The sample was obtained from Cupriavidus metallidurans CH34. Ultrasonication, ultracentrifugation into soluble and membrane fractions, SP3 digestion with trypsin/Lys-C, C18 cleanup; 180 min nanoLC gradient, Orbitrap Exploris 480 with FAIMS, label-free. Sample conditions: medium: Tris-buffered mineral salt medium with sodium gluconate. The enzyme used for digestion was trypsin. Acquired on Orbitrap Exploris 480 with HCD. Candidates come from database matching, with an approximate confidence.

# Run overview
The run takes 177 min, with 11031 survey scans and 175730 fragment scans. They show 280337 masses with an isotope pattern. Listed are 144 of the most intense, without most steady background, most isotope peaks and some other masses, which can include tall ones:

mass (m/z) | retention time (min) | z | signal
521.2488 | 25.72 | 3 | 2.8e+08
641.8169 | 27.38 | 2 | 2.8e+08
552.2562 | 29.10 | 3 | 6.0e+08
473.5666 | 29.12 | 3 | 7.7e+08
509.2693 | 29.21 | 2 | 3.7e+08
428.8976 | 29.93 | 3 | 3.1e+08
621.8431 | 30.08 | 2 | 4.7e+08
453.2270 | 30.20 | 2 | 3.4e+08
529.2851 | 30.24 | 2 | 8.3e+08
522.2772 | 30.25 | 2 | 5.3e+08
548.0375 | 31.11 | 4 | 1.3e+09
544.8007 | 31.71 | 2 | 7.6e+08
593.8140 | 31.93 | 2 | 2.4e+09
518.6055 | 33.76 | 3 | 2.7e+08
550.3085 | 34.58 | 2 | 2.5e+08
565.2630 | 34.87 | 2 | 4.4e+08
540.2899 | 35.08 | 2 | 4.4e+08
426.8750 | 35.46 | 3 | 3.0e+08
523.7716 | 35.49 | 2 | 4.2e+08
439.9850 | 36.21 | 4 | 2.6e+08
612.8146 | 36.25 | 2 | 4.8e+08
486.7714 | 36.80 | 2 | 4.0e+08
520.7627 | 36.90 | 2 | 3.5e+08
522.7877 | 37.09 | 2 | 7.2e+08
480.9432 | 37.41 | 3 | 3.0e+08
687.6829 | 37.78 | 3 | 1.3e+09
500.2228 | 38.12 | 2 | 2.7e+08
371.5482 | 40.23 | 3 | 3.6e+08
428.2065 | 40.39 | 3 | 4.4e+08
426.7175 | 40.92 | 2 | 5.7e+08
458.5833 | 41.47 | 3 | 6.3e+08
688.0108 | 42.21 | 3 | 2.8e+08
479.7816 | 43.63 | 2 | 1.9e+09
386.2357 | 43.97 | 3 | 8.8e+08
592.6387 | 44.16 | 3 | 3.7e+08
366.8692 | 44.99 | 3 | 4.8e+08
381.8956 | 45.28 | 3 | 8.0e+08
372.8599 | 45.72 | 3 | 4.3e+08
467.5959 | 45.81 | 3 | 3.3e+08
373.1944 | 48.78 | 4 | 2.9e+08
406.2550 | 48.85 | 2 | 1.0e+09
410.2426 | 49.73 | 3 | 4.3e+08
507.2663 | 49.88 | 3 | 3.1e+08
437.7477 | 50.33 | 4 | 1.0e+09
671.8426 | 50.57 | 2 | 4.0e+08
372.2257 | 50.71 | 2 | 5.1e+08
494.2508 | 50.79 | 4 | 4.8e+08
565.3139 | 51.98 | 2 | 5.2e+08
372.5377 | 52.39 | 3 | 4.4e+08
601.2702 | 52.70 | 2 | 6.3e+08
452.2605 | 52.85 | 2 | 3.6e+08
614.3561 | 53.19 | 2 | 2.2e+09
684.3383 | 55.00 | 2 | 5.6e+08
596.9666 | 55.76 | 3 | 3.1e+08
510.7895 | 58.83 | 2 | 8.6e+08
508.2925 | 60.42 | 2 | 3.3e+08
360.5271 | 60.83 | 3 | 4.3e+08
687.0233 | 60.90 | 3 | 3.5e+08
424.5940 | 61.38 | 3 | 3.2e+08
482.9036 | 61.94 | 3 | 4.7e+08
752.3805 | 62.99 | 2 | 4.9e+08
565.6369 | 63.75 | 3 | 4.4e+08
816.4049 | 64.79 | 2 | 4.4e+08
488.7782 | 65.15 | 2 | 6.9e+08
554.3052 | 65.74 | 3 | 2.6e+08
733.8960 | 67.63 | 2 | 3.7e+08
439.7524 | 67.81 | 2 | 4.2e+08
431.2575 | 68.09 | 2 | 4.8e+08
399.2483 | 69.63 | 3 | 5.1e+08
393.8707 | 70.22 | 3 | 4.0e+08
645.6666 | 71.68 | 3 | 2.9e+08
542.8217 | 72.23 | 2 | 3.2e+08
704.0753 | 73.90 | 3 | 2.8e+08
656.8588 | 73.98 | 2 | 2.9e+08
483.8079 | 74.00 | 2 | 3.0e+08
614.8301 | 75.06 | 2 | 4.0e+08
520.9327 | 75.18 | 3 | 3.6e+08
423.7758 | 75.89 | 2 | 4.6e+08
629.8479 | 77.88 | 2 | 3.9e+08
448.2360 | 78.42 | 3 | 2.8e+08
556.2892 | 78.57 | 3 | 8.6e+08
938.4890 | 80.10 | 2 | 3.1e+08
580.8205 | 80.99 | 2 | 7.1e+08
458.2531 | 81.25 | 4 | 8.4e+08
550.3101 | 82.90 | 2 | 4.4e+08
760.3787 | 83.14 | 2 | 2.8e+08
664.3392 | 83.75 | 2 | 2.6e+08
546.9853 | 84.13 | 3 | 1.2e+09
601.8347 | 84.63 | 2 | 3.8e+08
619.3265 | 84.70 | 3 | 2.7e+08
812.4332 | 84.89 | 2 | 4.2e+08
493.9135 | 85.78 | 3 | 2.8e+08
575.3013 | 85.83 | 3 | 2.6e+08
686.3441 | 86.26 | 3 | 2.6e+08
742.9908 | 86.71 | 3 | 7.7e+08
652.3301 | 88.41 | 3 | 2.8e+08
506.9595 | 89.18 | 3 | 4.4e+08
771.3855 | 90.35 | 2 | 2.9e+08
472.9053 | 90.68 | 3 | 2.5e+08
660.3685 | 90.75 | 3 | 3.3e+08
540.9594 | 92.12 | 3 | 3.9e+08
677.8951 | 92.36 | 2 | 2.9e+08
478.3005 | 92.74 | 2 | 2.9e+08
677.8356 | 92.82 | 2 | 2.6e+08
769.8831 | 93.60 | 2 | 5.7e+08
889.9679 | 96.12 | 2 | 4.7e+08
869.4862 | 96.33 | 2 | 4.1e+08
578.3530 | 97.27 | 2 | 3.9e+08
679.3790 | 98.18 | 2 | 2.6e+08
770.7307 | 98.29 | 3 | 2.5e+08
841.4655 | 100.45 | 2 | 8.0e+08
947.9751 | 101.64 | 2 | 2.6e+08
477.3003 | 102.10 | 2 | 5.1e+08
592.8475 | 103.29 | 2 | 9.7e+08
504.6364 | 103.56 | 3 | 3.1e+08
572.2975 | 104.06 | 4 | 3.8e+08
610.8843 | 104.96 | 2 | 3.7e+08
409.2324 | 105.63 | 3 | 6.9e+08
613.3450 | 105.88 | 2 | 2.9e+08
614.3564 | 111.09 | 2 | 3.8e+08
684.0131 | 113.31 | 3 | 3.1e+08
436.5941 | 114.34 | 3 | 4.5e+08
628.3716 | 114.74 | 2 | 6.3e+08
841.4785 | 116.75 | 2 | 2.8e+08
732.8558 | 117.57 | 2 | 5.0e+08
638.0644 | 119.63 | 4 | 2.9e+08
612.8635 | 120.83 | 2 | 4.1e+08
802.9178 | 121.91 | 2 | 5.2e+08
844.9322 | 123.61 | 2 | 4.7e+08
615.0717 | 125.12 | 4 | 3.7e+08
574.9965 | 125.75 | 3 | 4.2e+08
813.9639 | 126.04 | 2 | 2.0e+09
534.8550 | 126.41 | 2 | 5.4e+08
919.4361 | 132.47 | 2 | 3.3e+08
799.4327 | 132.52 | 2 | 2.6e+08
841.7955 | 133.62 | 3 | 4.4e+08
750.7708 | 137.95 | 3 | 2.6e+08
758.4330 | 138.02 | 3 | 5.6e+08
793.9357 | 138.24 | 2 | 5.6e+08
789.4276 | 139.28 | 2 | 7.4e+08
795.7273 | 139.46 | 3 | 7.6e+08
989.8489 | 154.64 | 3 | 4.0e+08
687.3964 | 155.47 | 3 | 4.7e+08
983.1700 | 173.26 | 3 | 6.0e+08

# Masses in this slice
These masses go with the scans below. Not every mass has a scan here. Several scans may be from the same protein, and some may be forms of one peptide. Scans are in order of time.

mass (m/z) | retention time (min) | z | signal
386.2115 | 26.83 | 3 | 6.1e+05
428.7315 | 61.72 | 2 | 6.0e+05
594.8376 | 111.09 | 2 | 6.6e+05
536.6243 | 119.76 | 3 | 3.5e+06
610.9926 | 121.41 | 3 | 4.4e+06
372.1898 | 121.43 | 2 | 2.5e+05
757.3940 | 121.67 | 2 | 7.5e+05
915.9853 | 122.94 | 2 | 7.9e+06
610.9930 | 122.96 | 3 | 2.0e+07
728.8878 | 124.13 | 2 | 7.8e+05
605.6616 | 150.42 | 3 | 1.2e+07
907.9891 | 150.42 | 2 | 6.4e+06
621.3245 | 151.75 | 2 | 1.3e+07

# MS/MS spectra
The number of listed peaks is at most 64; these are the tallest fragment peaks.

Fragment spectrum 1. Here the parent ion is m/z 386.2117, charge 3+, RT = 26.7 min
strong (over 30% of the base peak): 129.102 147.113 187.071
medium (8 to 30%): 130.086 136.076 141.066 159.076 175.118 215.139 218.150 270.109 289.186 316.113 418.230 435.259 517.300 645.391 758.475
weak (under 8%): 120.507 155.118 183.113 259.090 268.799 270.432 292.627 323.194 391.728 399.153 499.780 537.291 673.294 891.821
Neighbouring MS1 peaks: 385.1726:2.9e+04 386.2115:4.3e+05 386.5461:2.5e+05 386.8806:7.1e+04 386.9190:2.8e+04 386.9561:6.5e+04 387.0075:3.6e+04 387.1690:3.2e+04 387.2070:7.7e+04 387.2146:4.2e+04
Fragment annotation: 147.113 is y_1 | 218.150 is y_2 | 289.186 is y_3 | 418.230 is y_4 | 517.300 is y_5 | 645.391 is y_6 | 758.475 is y_7 | 435.259 is y_8²⁺ | 499.780 is y_9²⁺ | 159.076 is b_2 | 399.153 is b_4 | 129.102 is y_1-H2O | 130.086 is y_1-NH3 | 141.066 is b_2-H2O | 270.109 is b_3-H2O | 187.071 is GE internal
Putative peptide: TGEE(-18.01)IKVEAAK [65%] / TGE(-18.01)EIKVEAAK [10%] / T(-18.01)GEEIKVEAAK [10%]
The site of the modification is ambiguous.
From: Histone-like DNA-binding protein (HU) (hup, Q1LHG6)

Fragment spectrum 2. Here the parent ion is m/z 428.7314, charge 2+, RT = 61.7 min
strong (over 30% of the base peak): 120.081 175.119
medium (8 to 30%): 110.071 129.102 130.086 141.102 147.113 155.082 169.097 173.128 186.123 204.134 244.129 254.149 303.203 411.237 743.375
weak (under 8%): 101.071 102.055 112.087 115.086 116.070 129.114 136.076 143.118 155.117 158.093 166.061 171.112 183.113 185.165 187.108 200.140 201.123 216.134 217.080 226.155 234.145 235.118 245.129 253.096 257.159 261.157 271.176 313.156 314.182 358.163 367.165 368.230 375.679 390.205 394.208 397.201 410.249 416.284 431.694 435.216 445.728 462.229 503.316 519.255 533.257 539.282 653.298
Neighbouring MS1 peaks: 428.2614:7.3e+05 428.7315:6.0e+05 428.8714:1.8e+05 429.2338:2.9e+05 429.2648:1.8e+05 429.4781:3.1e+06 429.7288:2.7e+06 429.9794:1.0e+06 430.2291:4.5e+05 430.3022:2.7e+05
Fragment annotation: 147.113 is y_1 | 234.145 is y_2 | 539.282 is y_5 | 743.375 is y_7 | 171.112 is b_2 | 129.102 is y_1-H2O | 130.086 is y_1-NH3 | 216.134 is y_2-H2O | 143.118 is a_2 | 120.081 is immonium F
Putative peptide: IGFGTFSK [80%] / anything else [20%]
From: Histone-like DNA-binding protein (HU) (hup, Q1LHG6), if the peptide is right

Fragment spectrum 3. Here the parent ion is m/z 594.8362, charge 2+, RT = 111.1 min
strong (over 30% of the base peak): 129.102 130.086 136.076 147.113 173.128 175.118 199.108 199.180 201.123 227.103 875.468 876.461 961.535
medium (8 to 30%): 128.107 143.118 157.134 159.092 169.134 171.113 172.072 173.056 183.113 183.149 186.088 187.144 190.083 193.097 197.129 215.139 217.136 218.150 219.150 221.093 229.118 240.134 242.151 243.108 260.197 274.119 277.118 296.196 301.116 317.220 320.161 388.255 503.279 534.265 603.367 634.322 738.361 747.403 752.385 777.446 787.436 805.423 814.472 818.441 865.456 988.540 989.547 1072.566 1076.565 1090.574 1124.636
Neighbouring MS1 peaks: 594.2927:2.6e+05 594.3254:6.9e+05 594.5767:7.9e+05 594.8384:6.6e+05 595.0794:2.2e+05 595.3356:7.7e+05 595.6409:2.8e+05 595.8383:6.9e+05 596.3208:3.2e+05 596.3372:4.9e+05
Fragment annotation: 147.113 is y_1 | 218.150 is y_2 | 317.220 is y_3 | 388.255 is y_4 | 503.279 is y_5 | 634.322 is y_6 | 747.403 is y_7 | 818.441 is y_8 | 875.468 is y_9 | 988.540 is y_10 | 201.123 is b_2 | 129.102 is y_1-H2O | 130.086 is y_1-NH3 | 1072.566 is y_11-NH3 | 183.113 is b_2-H2O | 296.196 is b_3-H2O | 173.128 is a_2 | 242.151 is LGA internal | 989.547 is y_10 13C
Putative peptide: VTLGAIMDAVAK [99%]
From: Histone-like DNA-binding protein (HU) (hup, Q1LHG6)

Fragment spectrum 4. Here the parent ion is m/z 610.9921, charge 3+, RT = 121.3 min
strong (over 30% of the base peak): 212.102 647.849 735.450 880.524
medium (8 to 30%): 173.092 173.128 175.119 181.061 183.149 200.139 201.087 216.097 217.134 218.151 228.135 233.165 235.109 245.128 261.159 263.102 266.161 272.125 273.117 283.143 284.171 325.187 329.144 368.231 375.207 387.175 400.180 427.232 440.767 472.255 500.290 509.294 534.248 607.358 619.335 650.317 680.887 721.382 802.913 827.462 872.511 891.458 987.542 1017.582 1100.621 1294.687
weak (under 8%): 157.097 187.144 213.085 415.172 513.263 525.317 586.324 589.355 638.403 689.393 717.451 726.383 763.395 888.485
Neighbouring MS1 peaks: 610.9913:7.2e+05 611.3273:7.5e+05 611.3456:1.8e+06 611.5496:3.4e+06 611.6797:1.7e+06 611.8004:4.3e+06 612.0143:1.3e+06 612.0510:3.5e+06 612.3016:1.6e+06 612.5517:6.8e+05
Fragment annotation: 218.151 is y_2 | 650.317 is y_6 | 763.395 is y_7 | 891.458 is y_9 | 201.087 is b_2 | 329.144 is b_3 | 400.180 is b_4 | 513.263 is b_5 | 726.383 is b_7 | 200.139 is y_2-H2O | 827.462 is y_9-CH4SO | 173.092 is a_2
Putative peptide: AEQALNVTLGAIM(+15.99)DAVAK [90%]
From: Histone-like DNA-binding protein (HU) (hup, Q1LHG6)

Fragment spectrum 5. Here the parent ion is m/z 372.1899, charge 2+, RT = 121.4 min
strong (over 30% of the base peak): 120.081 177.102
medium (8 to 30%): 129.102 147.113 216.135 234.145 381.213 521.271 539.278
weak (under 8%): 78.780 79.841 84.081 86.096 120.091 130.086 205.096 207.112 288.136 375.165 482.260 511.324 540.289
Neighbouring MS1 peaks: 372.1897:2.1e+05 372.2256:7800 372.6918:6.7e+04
Fragment annotation: 147.113 is y_1 | 234.145 is y_2 | 381.213 is y_3 | 482.260 is y_4 | 539.278 is y_5 | 205.096 is b_2 | 129.102 is y_1-H2O | 130.086 is y_1-NH3 | 216.135 is y_2-H2O | 521.271 is y_5-H2O | 177.102 is a_2 | 84.081 is immonium K-NH3 | 120.081 is immonium F
Putative peptide: GFGTFSK [99%]
From: Histone-like DNA-binding protein (HU) (hup, Q1LHG6)

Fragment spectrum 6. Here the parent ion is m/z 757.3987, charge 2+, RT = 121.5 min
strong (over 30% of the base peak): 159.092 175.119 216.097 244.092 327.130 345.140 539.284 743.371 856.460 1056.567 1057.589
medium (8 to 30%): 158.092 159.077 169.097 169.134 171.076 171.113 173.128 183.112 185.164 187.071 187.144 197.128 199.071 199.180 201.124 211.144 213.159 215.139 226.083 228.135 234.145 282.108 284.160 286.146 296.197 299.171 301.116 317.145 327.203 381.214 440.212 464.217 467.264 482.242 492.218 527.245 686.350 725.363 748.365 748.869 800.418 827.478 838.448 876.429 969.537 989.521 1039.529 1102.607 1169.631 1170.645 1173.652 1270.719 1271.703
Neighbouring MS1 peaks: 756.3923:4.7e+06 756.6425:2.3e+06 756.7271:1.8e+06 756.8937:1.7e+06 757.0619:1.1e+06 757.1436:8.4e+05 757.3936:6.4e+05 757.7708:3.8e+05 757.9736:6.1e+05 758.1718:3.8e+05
Compared with scan 5, the neutral mass is about 770.42 Da heavier. The peaks in common include scan 5's y_2, y_3 and y_5.
Fragment annotation: 234.145 is y_2 | 381.214 is y_3 | 539.284 is y_5 | 686.350 is y_6 | 743.371 is y_7 | 856.460 is y_8 | 969.537 is y_9 | 1056.567 is y_10 | 1270.719 is y_12 | 244.092 is b_2 | 345.140 is b_3 | 725.363 is y_7-H2O | 838.448 is y_8-H2O | 1039.529 is y_10-NH3 | 226.083 is b_2-H2O | 327.130 is b_3-H2O | 440.212 is b_4-H2O | 527.245 is b_5-H2O | 216.097 is a_2 | 317.145 is a_3 | 159.077 is GT internal | 171.113 is IG internal | 173.128 is LS-CO internal | 183.112 is LS-H2O internal | 187.144 is TL-CO internal | 197.128 is TL-H2O internal | 201.124 is LS internal | 215.139 is TL internal
Putative peptide: (+57.02)-GETLSLIGFGTFSK [65%] / GE(+57.02)TLSLIGFGTFSK [5%] / anything else [30%]
The site of the modification is ambiguous.
From: Histone-like DNA-binding protein (HU) (hup, Q1LHG6), if the peptide is right

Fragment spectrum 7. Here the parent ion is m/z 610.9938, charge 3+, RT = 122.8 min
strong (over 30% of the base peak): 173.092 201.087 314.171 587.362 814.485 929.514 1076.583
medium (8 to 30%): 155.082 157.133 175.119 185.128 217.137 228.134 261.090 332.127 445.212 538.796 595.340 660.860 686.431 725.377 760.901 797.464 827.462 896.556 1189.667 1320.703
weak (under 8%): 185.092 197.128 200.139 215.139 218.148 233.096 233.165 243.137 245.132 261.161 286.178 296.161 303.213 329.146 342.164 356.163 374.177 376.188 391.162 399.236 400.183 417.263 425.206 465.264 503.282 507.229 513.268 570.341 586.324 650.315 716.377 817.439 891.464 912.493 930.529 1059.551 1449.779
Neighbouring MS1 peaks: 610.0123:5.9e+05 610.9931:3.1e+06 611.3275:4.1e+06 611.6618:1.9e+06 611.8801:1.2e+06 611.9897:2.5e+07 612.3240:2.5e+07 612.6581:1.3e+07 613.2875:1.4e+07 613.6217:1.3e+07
The same precursor as scan 4. The peaks in common include scan 4's b_2, b_3, b_4, b_5, y_2, y_6 and y_9.
Fragment annotation: 218.148 is y_2 | 503.282 is y_5 | 650.315 is y_6 | 891.464 is y_9 | 201.087 is b_2 | 329.146 is b_3 | 400.183 is b_4 | 513.268 is b_5 | 200.139 is y_2-H2O | 243.137 is y_5-H2O²⁺ | 827.462 is y_9-CH4SO | 173.092 is a_2
Putative peptide: AEQALNVTLGAIM(+15.99)DAVAK [90%]
From: Histone-like DNA-binding protein (HU) (hup, Q1LHG6)
Looks chimeric with: AELAEMLFDQVGLNKR (3+), giving 175.119 is y_1 | 303.213 is y_2 | 314.171 is b_3 | 587.362 is y_5 | 686.431 is y_6 | 814.485 is y_7 | 929.514 is y_8 | 1076.583 is y_9 | 1189.667 is y_10 | 1320.703 is y_11

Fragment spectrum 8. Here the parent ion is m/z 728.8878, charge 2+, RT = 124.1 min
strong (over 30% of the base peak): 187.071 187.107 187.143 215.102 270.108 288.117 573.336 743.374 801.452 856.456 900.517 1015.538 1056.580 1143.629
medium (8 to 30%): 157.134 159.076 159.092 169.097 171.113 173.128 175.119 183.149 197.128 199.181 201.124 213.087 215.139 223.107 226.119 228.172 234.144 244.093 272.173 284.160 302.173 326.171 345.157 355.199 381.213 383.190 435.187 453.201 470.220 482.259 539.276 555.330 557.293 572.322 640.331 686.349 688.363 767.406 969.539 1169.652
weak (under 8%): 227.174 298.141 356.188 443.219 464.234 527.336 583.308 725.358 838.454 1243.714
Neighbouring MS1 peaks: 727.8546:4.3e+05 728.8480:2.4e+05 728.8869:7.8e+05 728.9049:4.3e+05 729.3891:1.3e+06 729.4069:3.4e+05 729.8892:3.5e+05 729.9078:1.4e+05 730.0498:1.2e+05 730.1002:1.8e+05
Relative to scan 5, this peptide measures about 713.40 Da heavier. The peaks in common include scan 5's y_2, y_3, y_4 and y_5.
Fragment annotation: 234.144 is y_2 | 381.213 is y_3 | 482.259 is y_4 | 539.276 is y_5 | 686.349 is y_6 | 743.374 is y_7 | 856.456 is y_8 | 969.539 is y_9 | 1056.580 is y_10 | 1169.652 is y_11 | 187.071 is b_2 | 288.117 is b_3 | 725.358 is y_7-H2O | 270.108 is b_3-H2O | 383.190 is b_4-H2O | 470.220 is b_5-H2O | 583.308 is b_6-H2O | 159.076 is a_2 | 171.113 is IG internal | 173.128 is LS-CO internal | 187.143 is TL-CO internal | 197.128 is TL-H2O internal | 199.181 is LI-CO internal | 201.124 is LS internal | 215.139 is TL internal | 227.174 is LI internal | 284.160 is TLS-H2O internal | 302.173 is TLS internal
Putative peptide: GETLSLIGFGTFSK [99%]
From: Histone-like DNA-binding protein (HU) (hup, Q1LHG6)

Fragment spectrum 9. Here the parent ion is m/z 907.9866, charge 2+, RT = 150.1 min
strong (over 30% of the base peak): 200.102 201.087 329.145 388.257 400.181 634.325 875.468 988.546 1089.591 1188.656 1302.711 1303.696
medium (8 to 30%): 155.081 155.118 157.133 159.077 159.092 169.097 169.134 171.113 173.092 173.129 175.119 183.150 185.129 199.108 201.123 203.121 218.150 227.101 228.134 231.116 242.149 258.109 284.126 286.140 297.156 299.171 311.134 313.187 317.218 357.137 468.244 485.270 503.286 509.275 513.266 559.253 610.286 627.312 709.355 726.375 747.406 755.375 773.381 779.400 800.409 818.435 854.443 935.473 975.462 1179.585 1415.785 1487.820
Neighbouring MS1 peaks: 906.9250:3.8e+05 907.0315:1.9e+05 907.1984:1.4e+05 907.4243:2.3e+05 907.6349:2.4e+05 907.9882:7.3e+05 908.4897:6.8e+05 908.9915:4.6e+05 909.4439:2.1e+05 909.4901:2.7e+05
Relative to scan 4, this peptide measures about 16.00 Da lighter. The peaks in common include that scan's b_2, b_3, b_4, b_5, b_7 and y_2. Shifted by that mass: that scan's y_6 to 634.325, y_7 to 747.406, y_9 to 875.468.
Fragment annotation: 218.150 is y_2 | 317.218 is y_3 | 388.257 is y_4 | 503.286 is y_5 | 634.325 is y_6 | 747.406 is y_7 | 818.435 is y_8 | 875.468 is y_9 | 988.546 is y_10 | 1089.591 is y_11 | 1188.656 is y_12 | 1302.711 is y_13 | 1415.785 is y_14 | 201.087 is b_2 | 329.145 is b_3 | 400.181 is b_4 | 513.266 is b_5 | 627.312 is b_6 | 726.375 is b_7 | 201.123 is y_2-NH3 | 485.270 is y_5-H2O | 311.134 is b_3-H2O | 610.286 is b_6-NH3 | 709.355 is b_7-NH3 | 173.092 is a_2 | 157.133 is AL-CO internal | 171.113 is LG internal | 185.129 is AL internal | 200.102 is QA internal | 228.134 is LN internal | 242.149 is LGA internal | 258.109 is EQ internal | 286.140 is DAV internal | 299.171 is ALN internal | 313.187 is QAL internal
Putative peptide: AEQALNVTLGAIMDAVAK [99%]
From: Histone-like DNA-binding protein (HU) (hup, Q1LHG6)

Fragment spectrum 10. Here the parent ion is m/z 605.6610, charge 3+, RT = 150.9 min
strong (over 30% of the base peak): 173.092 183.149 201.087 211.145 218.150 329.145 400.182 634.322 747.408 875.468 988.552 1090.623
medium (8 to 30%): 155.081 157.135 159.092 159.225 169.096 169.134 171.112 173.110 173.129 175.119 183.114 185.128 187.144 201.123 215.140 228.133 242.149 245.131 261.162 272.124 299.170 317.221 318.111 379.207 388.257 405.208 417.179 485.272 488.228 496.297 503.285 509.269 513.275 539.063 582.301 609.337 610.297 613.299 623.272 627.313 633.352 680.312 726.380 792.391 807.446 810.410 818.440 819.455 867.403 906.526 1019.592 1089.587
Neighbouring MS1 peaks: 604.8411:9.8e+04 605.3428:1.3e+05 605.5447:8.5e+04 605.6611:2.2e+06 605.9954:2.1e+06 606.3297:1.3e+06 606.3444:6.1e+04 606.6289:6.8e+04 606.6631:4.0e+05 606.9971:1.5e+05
Same neutral mass as scan 9, at another charge. Recurring here: that scan's y_4, y_5, y_6, y_7, y_8, y_9, y_10 and y_11.
Fragment annotation: 218.150 is y_2 | 317.221 is y_3 | 388.257 is y_4 | 503.285 is y_5 | 634.322 is y_6 | 747.408 is y_7 | 818.440 is y_8 | 875.468 is y_9 | 988.552 is y_10 | 1089.587 is y_11 | 201.087 is b_2 | 329.145 is b_3 | 400.182 is b_4 | 513.275 is b_5 | 627.313 is b_6 | 726.380 is b_7 | 201.123 is y_2-NH3 | 485.272 is y_5-H2O | 810.410 is b_8-NH3 | 173.092 is a_2 | 157.135 is AL-CO internal | 171.112 is LG internal | 185.128 is AL internal | 187.144 is TL-CO internal | 215.140 is TL internal | 228.133 is LN internal | 242.149 is LGA internal | 245.131 is IM internal | 299.170 is ALN internal | 318.111 is MDA internal | 417.179 is MDAV internal
Putative peptide: AEQALNVTLGAIMDAVAK [99%]
From: Histone-like DNA-binding protein (HU) (hup, Q1LHG6)

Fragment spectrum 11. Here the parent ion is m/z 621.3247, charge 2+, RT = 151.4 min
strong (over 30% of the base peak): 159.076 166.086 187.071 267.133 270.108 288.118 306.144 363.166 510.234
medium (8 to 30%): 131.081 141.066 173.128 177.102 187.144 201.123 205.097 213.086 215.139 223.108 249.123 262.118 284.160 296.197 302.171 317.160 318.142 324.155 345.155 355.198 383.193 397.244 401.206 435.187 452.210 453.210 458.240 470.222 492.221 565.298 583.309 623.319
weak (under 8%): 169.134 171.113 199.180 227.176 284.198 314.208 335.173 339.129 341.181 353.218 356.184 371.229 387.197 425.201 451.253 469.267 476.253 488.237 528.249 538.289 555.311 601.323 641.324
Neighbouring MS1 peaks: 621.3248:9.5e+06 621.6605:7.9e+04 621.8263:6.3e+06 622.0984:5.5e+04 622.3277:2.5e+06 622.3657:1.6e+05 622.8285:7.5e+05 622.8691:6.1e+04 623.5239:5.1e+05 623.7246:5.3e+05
Compared with scan 8, this peptide measures about 215.13 Da lighter. Shared peaks include scan 8's b_2 and b_3. Shifted by that mass: that scan's y_3 to 166.086 (y_1 here), y_4 to 267.133 (y_2 here), y_5 to 324.155 (y_3 here), y_7 to 528.249 (y_5 here), y_8 to 641.324 (y_6 here).
Fragment annotation: 166.086 is y_1 | 267.133 is y_2 | 324.155 is y_3 | 528.249 is y_5 | 641.324 is y_6 | 187.071 is b_2 | 288.118 is b_3 | 401.206 is b_4 | 488.237 is b_5 | 601.323 is b_6 | 249.123 is y_2-H2O | 306.144 is y_3-H2O | 453.210 is y_4-H2O | 510.234 is y_5-H2O | 623.319 is y_6-H2O | 270.108 is b_3-H2O | 383.193 is b_4-H2O | 470.222 is b_5-H2O | 583.309 is b_6-H2O | 159.076 is a_2 | 171.113 is IG internal | 173.128 is LS-CO internal | 177.102 is GF-CO internal | 187.144 is TL-CO internal | 199.180 is LI-CO internal | 201.123 is LS internal | 205.097 is GF internal | 215.139 is TL internal | 227.176 is LI internal | 262.118 is GFG internal | 284.160 is TLS-H2O internal | 284.198 is LIG internal | 296.197 is LSL-H2O internal | 302.171 is TLS internal | 314.208 is LSL internal | 363.166 is GFGT internal | 371.229 is SLIG internal
Putative peptide: GETLSLIGFGTF [99%]
From: Histone-like DNA-binding protein (HU) (hup, Q1LHG6)

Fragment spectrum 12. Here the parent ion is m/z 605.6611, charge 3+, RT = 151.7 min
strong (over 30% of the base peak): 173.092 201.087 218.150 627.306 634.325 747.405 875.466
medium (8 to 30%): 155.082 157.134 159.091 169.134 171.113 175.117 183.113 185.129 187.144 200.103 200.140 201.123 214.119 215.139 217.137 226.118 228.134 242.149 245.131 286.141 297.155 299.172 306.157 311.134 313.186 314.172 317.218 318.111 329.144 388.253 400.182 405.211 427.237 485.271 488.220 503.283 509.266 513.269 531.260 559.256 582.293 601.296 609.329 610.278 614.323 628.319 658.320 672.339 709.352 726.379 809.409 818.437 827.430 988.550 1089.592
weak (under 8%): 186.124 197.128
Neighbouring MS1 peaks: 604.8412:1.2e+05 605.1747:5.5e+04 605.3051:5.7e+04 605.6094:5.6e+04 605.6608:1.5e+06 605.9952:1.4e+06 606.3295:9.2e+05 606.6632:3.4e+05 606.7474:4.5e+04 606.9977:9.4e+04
The same precursor as scan 10. Recurring here: that scan's y_4, y_5, y_6, y_7, y_8, y_9, y_10 and y_11.
Fragment annotation: 218.150 is y_2 | 317.218 is y_3 | 388.253 is y_4 | 503.283 is y_5 | 634.325 is y_6 | 747.405 is y_7 | 818.437 is y_8 | 875.466 is y_9 | 988.550 is y_10 | 1089.592 is y_11 | 201.087 is b_2 | 329.144 is b_3 | 400.182 is b_4 | 513.269 is b_5 | 627.306 is b_6 | 726.379 is b_7 | 827.430 is b_8 | 200.140 is y_2-H2O | 201.123 is y_2-NH3 | 485.271 is y_5-H2O | 311.134 is b_3-H2O | 610.278 is b_6-NH3 | 709.352 is b_7-NH3 | 809.409 is b_8-H2O | 173.092 is a_2 | 157.134 is AL-CO internal | 171.113 is LG internal | 185.129 is AL internal | 186.124 is NV-CO internal | 187.144 is TL-CO internal | 197.128 is TL-H2O internal | 200.103 is QA internal | 214.119 is NV internal | 215.139 is TL internal | 217.137 is IM-CO internal | 228.134 is LN internal | 242.149 is LGA internal | 245.131 is IM internal | 286.141 is DAV internal | 299.172 is ALN internal | 313.186 is QAL internal | 318.111 is MDA internal
Putative peptide: AEQALNVTLGAIMDAVAK [99%]
From: Histone-like DNA-binding protein (HU) (hup, Q1LHG6)

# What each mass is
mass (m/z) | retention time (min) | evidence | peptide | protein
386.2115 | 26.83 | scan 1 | TGEE(-18.01)IKVEAAK (site uncertain) | hup
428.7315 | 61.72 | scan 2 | IGFGTFSK (uncertain) | hup, if the peptide is right
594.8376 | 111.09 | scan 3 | VTLGAIMDAVAK | hup
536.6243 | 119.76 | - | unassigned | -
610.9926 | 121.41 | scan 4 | AEQALNVTLGAIM(+15.99)DAVAK | hup
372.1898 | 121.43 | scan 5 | GFGTFSK | hup
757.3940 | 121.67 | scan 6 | (+57.02)-GETLSLIGFGTFSK (uncertain) | hup, if the peptide is right
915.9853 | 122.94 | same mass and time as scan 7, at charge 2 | AEQALNVTLGAIM(+15.99)DAVAK | hup
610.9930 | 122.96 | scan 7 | AEQALNVTLGAIM(+15.99)DAVAK | hup
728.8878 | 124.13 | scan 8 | GETLSLIGFGTFSK | hup
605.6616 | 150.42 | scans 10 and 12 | AEQALNVTLGAIMDAVAK | hup
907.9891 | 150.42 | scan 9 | AEQALNVTLGAIMDAVAK | hup
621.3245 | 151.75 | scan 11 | GETLSLIGFGTF | hup

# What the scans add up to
- Scans 1, 3, 4, 5, 7, 8, 9, 10, 11 and 12: 6 peptides of Histone-like DNA-binding protein (HU) (hup, Q1LHG6). These scans cover residues 22-53 and 66-76 of its 92 residues. Scans 2 and 6 may belong here too.